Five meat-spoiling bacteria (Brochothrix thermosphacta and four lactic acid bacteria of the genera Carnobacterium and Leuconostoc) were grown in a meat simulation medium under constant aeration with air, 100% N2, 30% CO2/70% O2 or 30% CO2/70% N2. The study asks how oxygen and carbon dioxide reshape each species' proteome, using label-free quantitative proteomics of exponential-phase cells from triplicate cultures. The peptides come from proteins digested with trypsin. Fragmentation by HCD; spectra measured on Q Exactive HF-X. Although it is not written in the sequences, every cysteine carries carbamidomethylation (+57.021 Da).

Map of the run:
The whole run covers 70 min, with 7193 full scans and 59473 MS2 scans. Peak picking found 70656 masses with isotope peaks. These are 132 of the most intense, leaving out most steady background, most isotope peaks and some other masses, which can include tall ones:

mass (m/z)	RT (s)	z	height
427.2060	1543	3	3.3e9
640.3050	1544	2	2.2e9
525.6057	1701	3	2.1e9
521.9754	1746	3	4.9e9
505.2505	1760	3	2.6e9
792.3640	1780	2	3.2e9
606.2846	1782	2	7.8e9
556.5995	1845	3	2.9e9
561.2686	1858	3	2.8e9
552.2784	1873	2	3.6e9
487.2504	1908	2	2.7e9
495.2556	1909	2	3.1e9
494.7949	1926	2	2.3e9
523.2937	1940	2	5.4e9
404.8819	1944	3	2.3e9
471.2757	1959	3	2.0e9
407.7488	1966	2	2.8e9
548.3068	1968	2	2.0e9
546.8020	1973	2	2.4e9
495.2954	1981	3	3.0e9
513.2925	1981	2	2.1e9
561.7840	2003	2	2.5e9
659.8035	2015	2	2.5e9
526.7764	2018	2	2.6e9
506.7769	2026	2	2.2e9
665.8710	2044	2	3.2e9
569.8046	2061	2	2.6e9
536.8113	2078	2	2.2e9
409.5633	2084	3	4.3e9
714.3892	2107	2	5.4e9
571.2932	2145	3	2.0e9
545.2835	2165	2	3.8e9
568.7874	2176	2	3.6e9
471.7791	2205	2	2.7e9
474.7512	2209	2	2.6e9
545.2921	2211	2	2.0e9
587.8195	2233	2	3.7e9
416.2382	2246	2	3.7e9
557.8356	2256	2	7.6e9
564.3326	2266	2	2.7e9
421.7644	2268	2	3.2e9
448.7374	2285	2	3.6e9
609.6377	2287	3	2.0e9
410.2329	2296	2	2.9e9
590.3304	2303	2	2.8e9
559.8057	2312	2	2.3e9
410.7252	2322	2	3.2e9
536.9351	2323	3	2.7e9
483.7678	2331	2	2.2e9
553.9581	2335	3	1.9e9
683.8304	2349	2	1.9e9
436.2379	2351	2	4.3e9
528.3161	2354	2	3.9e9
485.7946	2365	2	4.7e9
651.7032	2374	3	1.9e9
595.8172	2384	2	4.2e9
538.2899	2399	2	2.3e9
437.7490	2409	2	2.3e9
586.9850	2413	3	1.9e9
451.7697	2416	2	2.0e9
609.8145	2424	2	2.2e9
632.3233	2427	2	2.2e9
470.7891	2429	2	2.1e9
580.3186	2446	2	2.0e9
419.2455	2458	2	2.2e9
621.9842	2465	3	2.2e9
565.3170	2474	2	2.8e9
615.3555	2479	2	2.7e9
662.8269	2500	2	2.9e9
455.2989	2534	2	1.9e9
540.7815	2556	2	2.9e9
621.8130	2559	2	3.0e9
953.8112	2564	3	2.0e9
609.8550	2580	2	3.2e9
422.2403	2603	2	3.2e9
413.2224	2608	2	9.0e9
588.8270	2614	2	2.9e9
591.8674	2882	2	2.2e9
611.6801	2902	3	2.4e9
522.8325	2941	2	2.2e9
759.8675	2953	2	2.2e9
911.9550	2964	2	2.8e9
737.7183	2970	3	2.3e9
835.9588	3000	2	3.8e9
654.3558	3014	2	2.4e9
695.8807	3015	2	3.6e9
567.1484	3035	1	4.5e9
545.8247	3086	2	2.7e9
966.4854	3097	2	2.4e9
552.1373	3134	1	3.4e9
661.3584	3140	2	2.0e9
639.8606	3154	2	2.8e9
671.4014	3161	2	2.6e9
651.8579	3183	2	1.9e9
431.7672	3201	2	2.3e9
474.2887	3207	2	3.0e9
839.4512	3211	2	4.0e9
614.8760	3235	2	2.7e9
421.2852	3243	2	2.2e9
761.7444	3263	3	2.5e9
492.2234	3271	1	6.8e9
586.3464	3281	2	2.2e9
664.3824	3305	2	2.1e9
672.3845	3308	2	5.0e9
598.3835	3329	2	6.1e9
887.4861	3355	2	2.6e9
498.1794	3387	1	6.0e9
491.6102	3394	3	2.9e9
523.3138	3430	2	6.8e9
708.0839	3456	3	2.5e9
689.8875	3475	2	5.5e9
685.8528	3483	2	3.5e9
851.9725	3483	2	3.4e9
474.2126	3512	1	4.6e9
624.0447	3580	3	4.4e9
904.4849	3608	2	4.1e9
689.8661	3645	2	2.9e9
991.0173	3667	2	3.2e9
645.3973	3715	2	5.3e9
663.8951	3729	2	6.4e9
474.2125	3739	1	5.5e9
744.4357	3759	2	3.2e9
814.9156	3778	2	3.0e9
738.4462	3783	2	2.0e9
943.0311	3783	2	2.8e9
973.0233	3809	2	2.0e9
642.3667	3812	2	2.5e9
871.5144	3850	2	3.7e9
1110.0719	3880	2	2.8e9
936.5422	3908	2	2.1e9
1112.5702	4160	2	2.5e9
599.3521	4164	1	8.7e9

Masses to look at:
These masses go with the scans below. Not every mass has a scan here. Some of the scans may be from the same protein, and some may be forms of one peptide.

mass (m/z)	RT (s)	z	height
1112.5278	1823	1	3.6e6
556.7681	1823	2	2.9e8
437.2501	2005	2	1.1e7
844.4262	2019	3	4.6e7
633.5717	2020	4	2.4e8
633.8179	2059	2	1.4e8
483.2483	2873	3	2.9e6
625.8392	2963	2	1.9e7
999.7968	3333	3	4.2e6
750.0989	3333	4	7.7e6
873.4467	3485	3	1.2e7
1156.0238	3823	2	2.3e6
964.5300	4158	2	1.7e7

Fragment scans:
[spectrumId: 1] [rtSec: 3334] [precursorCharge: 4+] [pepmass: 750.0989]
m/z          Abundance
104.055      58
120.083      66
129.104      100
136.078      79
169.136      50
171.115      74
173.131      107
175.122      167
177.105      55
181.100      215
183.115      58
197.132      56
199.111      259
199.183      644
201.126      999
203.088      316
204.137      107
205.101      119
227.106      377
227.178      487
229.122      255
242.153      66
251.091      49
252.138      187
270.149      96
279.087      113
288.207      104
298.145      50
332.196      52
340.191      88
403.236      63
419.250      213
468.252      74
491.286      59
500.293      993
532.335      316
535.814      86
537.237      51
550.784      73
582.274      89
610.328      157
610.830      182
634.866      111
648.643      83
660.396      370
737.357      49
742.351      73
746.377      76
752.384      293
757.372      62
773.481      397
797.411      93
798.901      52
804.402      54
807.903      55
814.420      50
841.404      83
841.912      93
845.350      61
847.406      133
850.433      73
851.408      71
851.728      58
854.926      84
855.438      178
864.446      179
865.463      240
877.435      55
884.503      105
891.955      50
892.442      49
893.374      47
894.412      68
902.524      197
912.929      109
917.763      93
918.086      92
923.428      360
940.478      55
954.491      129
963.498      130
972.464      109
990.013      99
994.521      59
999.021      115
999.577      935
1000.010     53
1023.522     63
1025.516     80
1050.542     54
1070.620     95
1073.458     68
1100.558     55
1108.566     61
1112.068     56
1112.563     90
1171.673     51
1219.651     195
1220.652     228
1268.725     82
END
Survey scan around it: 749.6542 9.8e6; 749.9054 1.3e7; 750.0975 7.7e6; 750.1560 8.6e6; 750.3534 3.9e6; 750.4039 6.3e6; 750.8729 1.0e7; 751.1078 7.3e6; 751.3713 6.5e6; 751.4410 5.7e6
Possible identities:
1. DLSENDRQDVMSDYVEHFENGLAQGK via the M+1 peak 90%
Protein: DUF1700 domain-containing protein (MX635_13440, A0AAW8REE9)
Peak assignments: 204.137 y2, 332.196 y3, 403.236 y4, 963.498 y9, 1100.558 y10, 550.784 y10^2, 746.377 y13^2, 847.406 y15^2, 912.929 y16^2, 851.408 y22^3, 894.412 y23^3, 923.428 y24^3, 229.122 b2, 1073.458 b9, 537.237 b9^2, 129.104 y1-H2O, 298.145 b3-H2O, 201.126 a2, 104.055 imm. M, 120.083 imm. F, 136.078 imm. Y

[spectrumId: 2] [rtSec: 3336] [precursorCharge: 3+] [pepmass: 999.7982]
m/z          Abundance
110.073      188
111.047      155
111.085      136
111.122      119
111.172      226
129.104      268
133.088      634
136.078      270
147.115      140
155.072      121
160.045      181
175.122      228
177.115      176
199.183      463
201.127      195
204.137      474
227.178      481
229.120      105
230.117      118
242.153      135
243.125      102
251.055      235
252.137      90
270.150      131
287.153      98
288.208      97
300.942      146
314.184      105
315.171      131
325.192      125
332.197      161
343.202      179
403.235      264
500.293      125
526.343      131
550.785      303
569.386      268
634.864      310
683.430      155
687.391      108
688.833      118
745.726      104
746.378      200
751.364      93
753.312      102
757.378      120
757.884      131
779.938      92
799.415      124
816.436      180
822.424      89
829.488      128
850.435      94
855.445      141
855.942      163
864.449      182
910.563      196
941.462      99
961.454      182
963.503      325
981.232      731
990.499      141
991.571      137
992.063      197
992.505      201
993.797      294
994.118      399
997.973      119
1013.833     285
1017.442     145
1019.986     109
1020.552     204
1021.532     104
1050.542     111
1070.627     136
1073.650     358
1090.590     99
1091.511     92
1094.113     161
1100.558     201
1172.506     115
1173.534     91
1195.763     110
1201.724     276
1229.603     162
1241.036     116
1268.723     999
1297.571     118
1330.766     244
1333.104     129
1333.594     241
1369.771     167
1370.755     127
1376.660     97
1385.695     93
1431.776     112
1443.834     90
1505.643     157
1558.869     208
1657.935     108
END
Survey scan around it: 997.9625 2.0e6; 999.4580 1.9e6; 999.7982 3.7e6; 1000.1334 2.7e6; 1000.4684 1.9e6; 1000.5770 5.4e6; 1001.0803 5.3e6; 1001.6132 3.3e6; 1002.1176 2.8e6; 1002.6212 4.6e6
Possible identities:
1. DLSENDRQDVMSDYVEHFENGLAQGK via the M+1 peak 99%
Protein: DUF1700 domain-containing protein (MX635_13440, A0AAW8REE9)
Peak assignments: 147.115 y1, 204.137 y2, 332.197 y3, 403.235 y4, 687.391 y7, 816.436 y8, 963.503 y9, 1100.558 y10, 550.785 y10^2, 1229.603 y11, 746.378 y13^2, 1019.986 y18^2, 229.120 b2, 1505.643 b13, 753.312 b13^2, 1017.442 b17^2, 1241.036 b21^2, 1297.571 b22^2, 1333.104 b23^2, 129.104 y1-H2O, 314.184 y3-H2O, 315.171 y3-NH3, 799.415 y8-NH3, 201.127 a2, 993.797 parent-NH3^3, 242.153 GLA internal, 110.073 imm. H, 136.078 imm. Y

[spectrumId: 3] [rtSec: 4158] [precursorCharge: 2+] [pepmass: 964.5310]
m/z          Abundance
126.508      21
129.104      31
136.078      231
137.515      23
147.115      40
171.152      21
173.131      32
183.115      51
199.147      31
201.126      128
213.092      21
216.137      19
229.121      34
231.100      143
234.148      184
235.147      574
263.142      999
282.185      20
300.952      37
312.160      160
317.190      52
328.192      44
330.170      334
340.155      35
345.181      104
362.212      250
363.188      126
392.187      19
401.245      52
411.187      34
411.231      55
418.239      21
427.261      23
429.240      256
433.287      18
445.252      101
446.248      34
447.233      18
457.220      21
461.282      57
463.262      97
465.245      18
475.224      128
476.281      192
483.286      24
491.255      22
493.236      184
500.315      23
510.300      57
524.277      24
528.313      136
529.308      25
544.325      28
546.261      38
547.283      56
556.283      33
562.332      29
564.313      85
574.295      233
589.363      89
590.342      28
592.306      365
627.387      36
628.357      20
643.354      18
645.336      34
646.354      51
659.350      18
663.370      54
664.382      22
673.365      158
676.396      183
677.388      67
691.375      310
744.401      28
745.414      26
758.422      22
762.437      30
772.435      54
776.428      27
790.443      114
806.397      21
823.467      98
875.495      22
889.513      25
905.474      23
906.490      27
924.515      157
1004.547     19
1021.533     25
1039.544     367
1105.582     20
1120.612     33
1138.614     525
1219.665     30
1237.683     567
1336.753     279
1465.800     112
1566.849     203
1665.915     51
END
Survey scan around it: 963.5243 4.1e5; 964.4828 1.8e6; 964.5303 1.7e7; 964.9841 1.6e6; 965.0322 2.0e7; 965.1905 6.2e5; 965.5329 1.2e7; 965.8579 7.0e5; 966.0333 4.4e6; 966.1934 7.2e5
Possible identities:
1. VYVTEVVVDTFSLLESK 99%
Protein: Single-stranded DNA-binding protein (ssb, A0A2R8A455)
Peak assignments: 147.115 y1, 234.148 y2, 363.188 y3, 476.281 y4, 589.363 y5, 676.396 y6, 823.467 y7, 924.515 y8, 1039.544 y9, 1138.614 y10, 1237.683 y11, 1336.753 y12, 1465.800 y13, 1566.849 y14, 1665.915 y15, 263.142 b2, 362.212 b3, 463.262 b4, 592.306 b5, 691.375 b6, 790.443 b7, 889.513 b8, 1004.547 b9, 1105.582 b10, 129.104 y1-H2O, 216.137 y2-H2O, 345.181 y3-H2O, 1021.533 y9-H2O, 1120.612 y10-H2O, 1219.665 y11-H2O, 445.252 b4-H2O, 574.295 b5-H2O, 673.365 b6-H2O, 772.435 b7-H2O, 235.147 a2, 564.313 a5, 171.152 VV-CO internal, 173.131 VT-CO internal, 183.115 VT-H2O internal, 199.147 VV internal, 201.126 VT internal, 213.092 TE-H2O internal, 229.121 EV internal, 231.100 TE internal, 312.160 VTE-H2O internal, 328.192 EVV internal, 330.170 VTE internal, 427.261 EVVV internal, 429.240 VTEV internal, 461.282 FSLL internal, 493.236 YVTE internal, 136.078 imm. Y

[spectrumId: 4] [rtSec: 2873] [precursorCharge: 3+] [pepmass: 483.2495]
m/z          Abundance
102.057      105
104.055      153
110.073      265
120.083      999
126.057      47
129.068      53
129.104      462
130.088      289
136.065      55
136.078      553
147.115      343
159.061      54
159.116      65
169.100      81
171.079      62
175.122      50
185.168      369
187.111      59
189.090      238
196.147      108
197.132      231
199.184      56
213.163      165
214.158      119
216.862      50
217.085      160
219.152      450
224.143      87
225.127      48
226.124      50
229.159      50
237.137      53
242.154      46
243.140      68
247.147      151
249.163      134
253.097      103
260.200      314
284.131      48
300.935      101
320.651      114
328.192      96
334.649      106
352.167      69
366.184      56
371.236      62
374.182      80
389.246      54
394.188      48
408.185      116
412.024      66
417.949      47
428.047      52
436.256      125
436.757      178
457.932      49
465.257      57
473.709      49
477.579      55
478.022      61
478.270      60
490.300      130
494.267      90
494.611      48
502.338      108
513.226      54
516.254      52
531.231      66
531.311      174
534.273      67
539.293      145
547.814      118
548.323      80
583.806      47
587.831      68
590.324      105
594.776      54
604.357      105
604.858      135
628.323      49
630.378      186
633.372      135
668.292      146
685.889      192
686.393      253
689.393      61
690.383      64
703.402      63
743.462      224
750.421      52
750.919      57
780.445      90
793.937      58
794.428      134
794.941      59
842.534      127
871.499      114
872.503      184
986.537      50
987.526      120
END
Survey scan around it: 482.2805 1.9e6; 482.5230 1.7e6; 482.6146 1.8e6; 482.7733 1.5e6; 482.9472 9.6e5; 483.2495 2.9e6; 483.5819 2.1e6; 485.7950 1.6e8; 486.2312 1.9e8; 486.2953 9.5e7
Possible identities:
1. [Formyl]-MNKEHFMIELK 85%
Protein: DUF1700 domain-containing protein (MX635_13440, A0AAW8REE9)
Peak assignments: 147.115 y1, 260.200 y2, 389.246 y3, 633.372 y5, 780.445 y6, 587.831 y9^2, 531.231 b4, 668.292 b5, 334.649 b5^2, 408.185 b6^2, 473.709 b7^2, 594.776 b9^2, 129.104 y1-H2O, 130.088 y1-NH3, 371.236 y3-H2O, 513.226 b4-H2O, 374.182 MIE internal, 102.057 imm. E, 104.055 imm. M, 110.073 imm. H, 120.083 imm. F

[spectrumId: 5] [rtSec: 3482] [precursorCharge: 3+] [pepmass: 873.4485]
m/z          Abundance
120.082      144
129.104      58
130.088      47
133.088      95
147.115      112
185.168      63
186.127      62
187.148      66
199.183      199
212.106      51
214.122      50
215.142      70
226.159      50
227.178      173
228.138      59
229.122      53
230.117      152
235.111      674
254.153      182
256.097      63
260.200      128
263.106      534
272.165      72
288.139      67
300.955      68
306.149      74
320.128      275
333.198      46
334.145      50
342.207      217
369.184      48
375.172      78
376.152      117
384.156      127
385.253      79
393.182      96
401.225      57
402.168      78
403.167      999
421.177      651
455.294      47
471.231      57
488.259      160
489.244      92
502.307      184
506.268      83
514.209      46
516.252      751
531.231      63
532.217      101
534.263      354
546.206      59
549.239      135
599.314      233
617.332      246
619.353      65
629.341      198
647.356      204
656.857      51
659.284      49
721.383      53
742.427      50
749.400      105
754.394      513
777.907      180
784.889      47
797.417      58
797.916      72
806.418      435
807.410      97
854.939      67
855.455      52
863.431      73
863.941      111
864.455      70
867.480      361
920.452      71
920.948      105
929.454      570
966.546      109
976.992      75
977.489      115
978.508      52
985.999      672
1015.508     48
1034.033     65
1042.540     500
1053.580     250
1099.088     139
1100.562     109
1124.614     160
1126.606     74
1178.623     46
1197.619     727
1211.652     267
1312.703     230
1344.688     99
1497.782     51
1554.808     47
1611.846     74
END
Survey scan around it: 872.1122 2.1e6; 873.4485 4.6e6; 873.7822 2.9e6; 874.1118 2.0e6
Possible identities: unassigned

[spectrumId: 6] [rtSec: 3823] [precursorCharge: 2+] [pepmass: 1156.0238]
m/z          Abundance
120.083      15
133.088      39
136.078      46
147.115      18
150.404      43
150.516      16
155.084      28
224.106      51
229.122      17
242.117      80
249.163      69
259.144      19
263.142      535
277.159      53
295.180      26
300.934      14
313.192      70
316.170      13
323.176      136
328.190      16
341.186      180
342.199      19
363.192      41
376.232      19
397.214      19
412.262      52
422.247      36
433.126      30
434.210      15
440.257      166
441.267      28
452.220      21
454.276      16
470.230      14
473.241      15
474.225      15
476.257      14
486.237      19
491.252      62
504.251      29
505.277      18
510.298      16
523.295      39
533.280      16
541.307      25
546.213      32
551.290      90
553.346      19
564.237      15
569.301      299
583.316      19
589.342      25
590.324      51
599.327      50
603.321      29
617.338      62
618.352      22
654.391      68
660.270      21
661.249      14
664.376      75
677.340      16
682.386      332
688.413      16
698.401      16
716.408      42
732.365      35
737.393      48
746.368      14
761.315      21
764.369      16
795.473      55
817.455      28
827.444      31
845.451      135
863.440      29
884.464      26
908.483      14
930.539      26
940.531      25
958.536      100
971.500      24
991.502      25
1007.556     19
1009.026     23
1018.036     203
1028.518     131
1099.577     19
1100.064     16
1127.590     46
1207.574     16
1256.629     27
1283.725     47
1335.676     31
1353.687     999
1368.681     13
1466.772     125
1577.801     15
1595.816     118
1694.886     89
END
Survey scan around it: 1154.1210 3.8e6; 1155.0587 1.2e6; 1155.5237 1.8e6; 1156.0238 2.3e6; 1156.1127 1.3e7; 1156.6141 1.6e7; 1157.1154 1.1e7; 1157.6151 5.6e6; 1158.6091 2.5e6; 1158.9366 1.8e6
Possible identities:
1. NDDPFATSGQQIDISDDDLPF via the M+1 peak 55%
Protein: Single-stranded DNA-binding protein (ssb, A0A2R8A455), if the peptide is right
Peak assignments: 263.142 y2, 491.252 y4, 660.270 b6, 761.315 b7, 473.241 y4-H2O, 120.083 imm. F

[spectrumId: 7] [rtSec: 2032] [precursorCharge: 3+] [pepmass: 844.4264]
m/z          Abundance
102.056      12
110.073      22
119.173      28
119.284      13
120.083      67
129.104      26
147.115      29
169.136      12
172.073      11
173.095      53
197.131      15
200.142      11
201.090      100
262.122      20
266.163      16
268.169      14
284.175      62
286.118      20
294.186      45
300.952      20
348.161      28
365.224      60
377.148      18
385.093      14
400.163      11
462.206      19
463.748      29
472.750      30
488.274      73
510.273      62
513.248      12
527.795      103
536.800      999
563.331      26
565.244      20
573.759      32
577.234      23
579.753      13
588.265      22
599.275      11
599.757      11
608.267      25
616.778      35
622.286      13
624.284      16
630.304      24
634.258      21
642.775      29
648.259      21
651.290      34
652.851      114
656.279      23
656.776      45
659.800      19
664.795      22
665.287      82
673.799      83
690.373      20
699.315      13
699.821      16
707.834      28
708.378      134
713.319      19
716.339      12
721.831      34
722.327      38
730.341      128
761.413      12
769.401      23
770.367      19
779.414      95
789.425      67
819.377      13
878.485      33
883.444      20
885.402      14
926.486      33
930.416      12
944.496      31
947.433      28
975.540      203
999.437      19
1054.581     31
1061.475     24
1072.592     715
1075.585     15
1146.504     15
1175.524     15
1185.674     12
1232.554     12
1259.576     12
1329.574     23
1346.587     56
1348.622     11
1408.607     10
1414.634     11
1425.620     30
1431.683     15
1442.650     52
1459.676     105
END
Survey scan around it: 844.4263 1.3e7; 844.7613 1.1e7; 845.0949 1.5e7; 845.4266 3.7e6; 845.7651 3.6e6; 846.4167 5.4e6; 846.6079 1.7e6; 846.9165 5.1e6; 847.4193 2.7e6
Possible identities:
1. AEFNDNKQNNGNIPPVAPTPEHK 99%
Protein: Stress response regulator gls24 homolog (CKN69_00100, A0A7Z8G6Y4)
Peak assignments: 147.115 y1, 284.175 y2, 510.273 y4, 708.378 y6, 779.414 y7, 878.485 y8, 975.540 y9, 488.274 y9^2, 1072.592 y10, 536.800 y10^2, 1185.674 y11, 201.090 b2, 348.161 b3, 462.206 b4, 577.234 b5, 819.377 b7, 947.433 b8, 1061.475 b9, 1175.524 b10, 588.265 b10^2, 1232.554 b11, 616.778 b11^2, 1346.587 b12, 673.799 b12^2, 1459.676 b13, 730.341 b13^2, 129.104 y1-H2O, 266.163 y2-H2O, 690.373 y6-H2O, 1054.581 y10-H2O, 527.795 y10-H2O^2, 930.416 b8-NH3, 579.753 b10-NH3^2, 608.267 b11-NH3^2, 1329.574 b12-NH3, 664.795 b12-H2O^2, 665.287 b12-NH3^2, 1442.650 b13-NH3, 721.831 b13-NH3^2, 173.095 a2, 1431.683 a13, 169.136 PV-CO internal, 172.073 NG internal, 197.131 PV internal, 262.122 FN internal, 268.169 PVA internal, 286.118 NNG internal, 294.186 PPV internal, 365.224 PPVA internal, 377.148 FND internal, 400.163 NNGN internal, 563.331 PPVAPT internal, 102.056 imm. E, 110.073 imm. H, 120.083 imm. F, 722.327 b13-NH3^2 iso1

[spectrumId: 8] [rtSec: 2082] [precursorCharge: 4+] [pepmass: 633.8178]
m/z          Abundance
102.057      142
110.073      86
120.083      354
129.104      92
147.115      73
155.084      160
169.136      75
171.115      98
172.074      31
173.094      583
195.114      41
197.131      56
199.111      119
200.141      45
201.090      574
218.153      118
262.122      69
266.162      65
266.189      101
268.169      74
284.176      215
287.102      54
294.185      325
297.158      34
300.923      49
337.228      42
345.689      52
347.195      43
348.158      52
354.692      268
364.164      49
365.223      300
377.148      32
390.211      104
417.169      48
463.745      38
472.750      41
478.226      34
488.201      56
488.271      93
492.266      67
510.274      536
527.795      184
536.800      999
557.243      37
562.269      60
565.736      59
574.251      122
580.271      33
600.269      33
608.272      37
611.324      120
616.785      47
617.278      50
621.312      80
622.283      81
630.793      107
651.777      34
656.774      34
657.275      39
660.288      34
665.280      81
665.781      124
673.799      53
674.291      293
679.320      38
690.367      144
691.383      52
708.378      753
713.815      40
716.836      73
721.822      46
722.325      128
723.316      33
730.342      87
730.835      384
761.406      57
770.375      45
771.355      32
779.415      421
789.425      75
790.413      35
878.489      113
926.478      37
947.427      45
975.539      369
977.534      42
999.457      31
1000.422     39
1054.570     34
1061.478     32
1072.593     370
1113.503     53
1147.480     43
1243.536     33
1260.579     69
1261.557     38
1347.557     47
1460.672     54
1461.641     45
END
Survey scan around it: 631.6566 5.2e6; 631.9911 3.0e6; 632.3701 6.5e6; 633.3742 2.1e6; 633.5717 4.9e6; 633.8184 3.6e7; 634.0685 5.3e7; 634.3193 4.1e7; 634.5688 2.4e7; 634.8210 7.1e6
Compared with scan 7, the neutral mass is about 0.98 Da heavier. The peaks in common include scan 7's y4, y6, y7, y8, y9, y9^2, y10 and y10^2. Moved by the same mass, divided by the ion's charge: that scan's b12^2 to 674.291, b13 to 1460.672, b13^2 to 730.835.
Possible identities:
1. AEFNDNKQNN[Deamidated]GNIPPVAPTPEHK 80%
2. AEFNDNKQNNGN[Deamidated]IPPVAPTPEHK 5%
Protein: Stress response regulator gls24 homolog (CKN69_00100, A0A7Z8G6Y4)
Peak assignments, taking the likeliest candidate: 147.115 y1, 284.176 y2, 510.274 y4, 611.324 y5, 708.378 y6, 354.692 y6^2, 779.415 y7, 390.211 y7^2, 878.489 y8, 975.539 y9, 488.271 y9^2, 1072.593 y10, 536.800 y10^2, 201.090 b2, 348.158 b3, 947.427 b8, 1061.478 b9, 674.291 b12^2, 1460.672 b13, 730.835 b13^2, 129.104 y1-H2O, 266.162 y2-H2O, 492.266 y4-H2O, 297.158 y5-H2O^2, 690.367 y6-H2O, 345.689 y6-H2O^2, 761.406 y7-H2O, 527.795 y10-H2O^2, 665.280 b12-H2O^2, 665.781 b12-NH3^2, 721.822 b13-H2O^2, 722.325 b13-NH3^2, 173.094 a2, 169.136 PV-CO internal, 171.115 VA internal, 172.074 GN internal, 195.114 PP internal, 197.131 PV internal, 199.111 PT internal, 262.122 FN internal, 268.169 PVA internal, 287.102 NN[Deamidated]G internal, 294.185 PPV internal, 364.164 PEH internal, 365.223 PPVA internal, 377.148 FND internal, 562.269 PTPEH internal, 102.057 imm. E, 110.073 imm. H, 120.083 imm. F

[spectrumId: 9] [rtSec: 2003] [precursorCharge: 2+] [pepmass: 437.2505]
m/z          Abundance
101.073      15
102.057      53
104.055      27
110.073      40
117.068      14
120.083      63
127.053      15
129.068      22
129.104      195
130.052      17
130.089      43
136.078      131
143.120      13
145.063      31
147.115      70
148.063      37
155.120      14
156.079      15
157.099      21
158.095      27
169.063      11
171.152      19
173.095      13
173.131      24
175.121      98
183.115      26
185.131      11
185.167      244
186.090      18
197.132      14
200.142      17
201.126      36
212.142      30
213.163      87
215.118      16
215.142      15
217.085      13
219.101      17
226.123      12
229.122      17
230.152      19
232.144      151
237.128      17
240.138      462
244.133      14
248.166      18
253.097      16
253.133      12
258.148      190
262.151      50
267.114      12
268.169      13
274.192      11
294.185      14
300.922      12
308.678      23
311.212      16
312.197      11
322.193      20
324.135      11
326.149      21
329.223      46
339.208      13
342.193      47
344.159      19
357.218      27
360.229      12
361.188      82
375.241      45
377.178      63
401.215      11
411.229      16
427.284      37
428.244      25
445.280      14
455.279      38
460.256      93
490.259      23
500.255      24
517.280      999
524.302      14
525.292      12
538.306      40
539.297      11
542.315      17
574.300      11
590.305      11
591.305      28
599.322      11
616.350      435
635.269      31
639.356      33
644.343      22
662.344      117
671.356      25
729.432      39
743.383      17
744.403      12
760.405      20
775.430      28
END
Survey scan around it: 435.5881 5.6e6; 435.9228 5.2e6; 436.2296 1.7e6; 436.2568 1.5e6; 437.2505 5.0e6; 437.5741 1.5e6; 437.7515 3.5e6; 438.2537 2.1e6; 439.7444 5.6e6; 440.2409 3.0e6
Possible identities:
1. GSLVGVEGR 99%
Protein: Single-stranded DNA-binding protein (ssb, A0A2R8A455)
Peak assignments: 175.121 y1, 232.144 y2, 361.188 y3, 460.256 y4, 517.280 y5, 616.350 y6, 308.678 y6^2, 729.432 y7, 145.063 b2, 258.148 b3, 357.218 b4, 158.095 y1-NH3, 215.118 y2-NH3, 344.159 y3-NH3, 500.255 y5-NH3, 599.322 y6-NH3, 127.053 b2-H2O, 240.138 b3-H2O, 339.208 b4-H2O, 117.068 a2, 230.152 a3, 329.223 a4, 428.244 parent-H2O^2, 129.104 VG-CO internal, 157.099 VG internal, 173.131 SL-CO internal, 183.115 SL-H2O internal, 185.167 LV-CO internal, 201.126 SL internal, 213.163 LV internal, 229.122 VE internal, 102.057 imm. E

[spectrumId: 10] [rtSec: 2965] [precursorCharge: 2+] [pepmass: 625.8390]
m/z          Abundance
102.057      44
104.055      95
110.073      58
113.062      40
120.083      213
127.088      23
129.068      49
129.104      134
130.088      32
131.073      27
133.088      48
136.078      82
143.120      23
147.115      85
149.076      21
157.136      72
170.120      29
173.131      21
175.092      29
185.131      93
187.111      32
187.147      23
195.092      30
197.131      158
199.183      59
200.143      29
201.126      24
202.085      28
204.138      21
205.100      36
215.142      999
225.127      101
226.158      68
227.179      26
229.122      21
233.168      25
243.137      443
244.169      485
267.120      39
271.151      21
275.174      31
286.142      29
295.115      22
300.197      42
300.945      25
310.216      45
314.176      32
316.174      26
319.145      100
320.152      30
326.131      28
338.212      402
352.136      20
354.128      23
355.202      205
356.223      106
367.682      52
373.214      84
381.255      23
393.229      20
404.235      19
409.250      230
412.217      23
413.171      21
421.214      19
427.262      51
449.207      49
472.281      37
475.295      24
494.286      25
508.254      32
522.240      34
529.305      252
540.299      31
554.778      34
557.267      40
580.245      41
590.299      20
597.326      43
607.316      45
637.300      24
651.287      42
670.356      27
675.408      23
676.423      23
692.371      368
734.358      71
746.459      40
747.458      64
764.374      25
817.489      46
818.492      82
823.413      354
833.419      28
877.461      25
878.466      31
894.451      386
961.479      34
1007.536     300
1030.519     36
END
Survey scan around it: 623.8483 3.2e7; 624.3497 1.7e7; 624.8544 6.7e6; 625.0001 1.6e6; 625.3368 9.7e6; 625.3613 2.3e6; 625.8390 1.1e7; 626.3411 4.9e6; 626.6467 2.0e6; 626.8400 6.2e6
Possible identities:
1. EILAMYGVEPK via the M+1 peak 99%
Protein: DUF1700 domain-containing protein (MX635_13440, A0AAW8REE9)
Peak assignments: 147.115 y1, 244.169 y2, 373.214 y3, 472.281 y4, 529.305 y5, 692.371 y6, 823.413 y7, 894.451 y8, 1007.536 y9, 243.137 b2, 356.223 b3, 427.262 b4, 877.461 b8, 129.104 y1-H2O, 130.088 y1-NH3, 226.158 y2-H2O, 355.202 y3-H2O, 225.127 b2-H2O, 338.212 b3-H2O, 409.250 b4-H2O, 102.057 a1, 215.142 a2, 157.136 LA-CO internal, 185.131 LA internal, 199.183 IL-CO internal, 201.126 VE-CO internal, 227.179 IL internal, 229.122 VE internal, 267.120 MY-CO internal, 286.142 GVE internal, 295.115 MY internal, 316.174 LAM internal, 352.136 MYG internal, 449.207 YGVE internal, 104.055 imm. M, 136.078 imm. Y, 878.466 b8 iso1

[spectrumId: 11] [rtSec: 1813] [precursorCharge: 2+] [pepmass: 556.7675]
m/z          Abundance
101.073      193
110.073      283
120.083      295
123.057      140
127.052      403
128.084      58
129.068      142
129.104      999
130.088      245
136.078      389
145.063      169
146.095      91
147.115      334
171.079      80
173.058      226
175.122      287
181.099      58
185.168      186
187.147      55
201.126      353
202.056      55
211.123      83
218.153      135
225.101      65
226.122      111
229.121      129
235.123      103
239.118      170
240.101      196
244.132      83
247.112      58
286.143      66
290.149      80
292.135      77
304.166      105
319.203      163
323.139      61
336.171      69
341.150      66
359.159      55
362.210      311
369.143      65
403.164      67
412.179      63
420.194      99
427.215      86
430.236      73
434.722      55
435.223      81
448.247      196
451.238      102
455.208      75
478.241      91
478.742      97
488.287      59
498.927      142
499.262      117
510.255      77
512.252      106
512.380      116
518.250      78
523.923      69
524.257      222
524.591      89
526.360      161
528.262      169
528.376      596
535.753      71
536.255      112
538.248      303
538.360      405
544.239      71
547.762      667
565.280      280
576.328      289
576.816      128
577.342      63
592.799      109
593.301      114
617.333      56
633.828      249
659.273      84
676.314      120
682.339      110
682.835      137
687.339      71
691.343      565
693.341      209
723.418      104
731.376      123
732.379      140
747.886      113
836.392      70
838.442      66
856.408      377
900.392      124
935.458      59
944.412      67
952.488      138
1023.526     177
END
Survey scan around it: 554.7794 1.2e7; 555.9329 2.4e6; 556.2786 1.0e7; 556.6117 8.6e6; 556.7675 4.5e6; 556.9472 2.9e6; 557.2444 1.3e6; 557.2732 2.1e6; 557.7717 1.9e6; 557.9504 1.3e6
Possible identities:
1. QQYQNFER 99%
Protein: Single-stranded DNA-binding protein (ssb, A0A2R8A455)
Peak assignments: 175.122 y1, 304.166 y2, 451.238 y3, 565.280 y4, 693.341 y5, 856.408 y6, 420.194 b3, 676.314 y5-NH3, 239.118 b2-H2O, 240.101 b2-NH3, 403.164 b3-NH3, 101.073 a1, 547.762 parent-H2O^2, 120.083 imm. F, 136.078 imm. Y

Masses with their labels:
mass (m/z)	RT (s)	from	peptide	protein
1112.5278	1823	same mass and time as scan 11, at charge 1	QQYQNFER	ssb
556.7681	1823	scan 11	QQYQNFER	ssb
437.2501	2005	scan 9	GSLVGVEGR	ssb
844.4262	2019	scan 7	AEFNDNKQNNGNIPPVAPTPEHK	Stress response regulator gls24 homolog (A0A7Z8G6Y4)
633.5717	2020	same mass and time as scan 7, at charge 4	AEFNDNKQNNGNIPPVAPTPEHK	Stress response regulator gls24 homolog (A0A7Z8G6Y4)
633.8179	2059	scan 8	AEFNDNKQNN[Deamidated]GNIPPVAPTPEHK (site uncertain)	Stress response regulator gls24 homolog (A0A7Z8G6Y4)
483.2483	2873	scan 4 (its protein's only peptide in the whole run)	[Formyl]-MNKEHFMIELK	DUF1700 domain-containing protein (A0AAW8REE9) (rests on one peptide)
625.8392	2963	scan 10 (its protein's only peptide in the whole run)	EILAMYGVEPK via the M+1 peak	DUF1700 domain-containing protein (A0AAW8REE9) (rests on one peptide)
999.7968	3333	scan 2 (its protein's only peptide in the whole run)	DLSENDRQDVMSDYVEHFENGLAQGK via the M+1 peak	DUF1700 domain-containing protein (A0AAW8REE9) (rests on one peptide)
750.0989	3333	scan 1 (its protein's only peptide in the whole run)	DLSENDRQDVMSDYVEHFENGLAQGK via the M+1 peak	DUF1700 domain-containing protein (A0AAW8REE9) (rests on one peptide)
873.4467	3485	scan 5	unknown	-
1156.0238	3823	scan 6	NDDPFATSGQQIDISDDDLPF via the M+1 peak (uncertain)	ssb, if the peptide is right
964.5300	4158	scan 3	VYVTEVVVDTFSLLESK	ssb

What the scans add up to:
- Scans 1, 2, 4 and 10: 3 peptides of DUF1700 domain-containing protein (MX635_13440, A0AAW8REE9). These scans cover residues 1-11, 16-41 and 59-69 of its 212 residues.
- Scans 3, 9 and 11: 3 peptides of Single-stranded DNA-binding protein (ssb, A0A2R8A455). These scans cover residues 68-76, 90-106 and 163-170 of its 191 residues. Scan 6 may belong here too.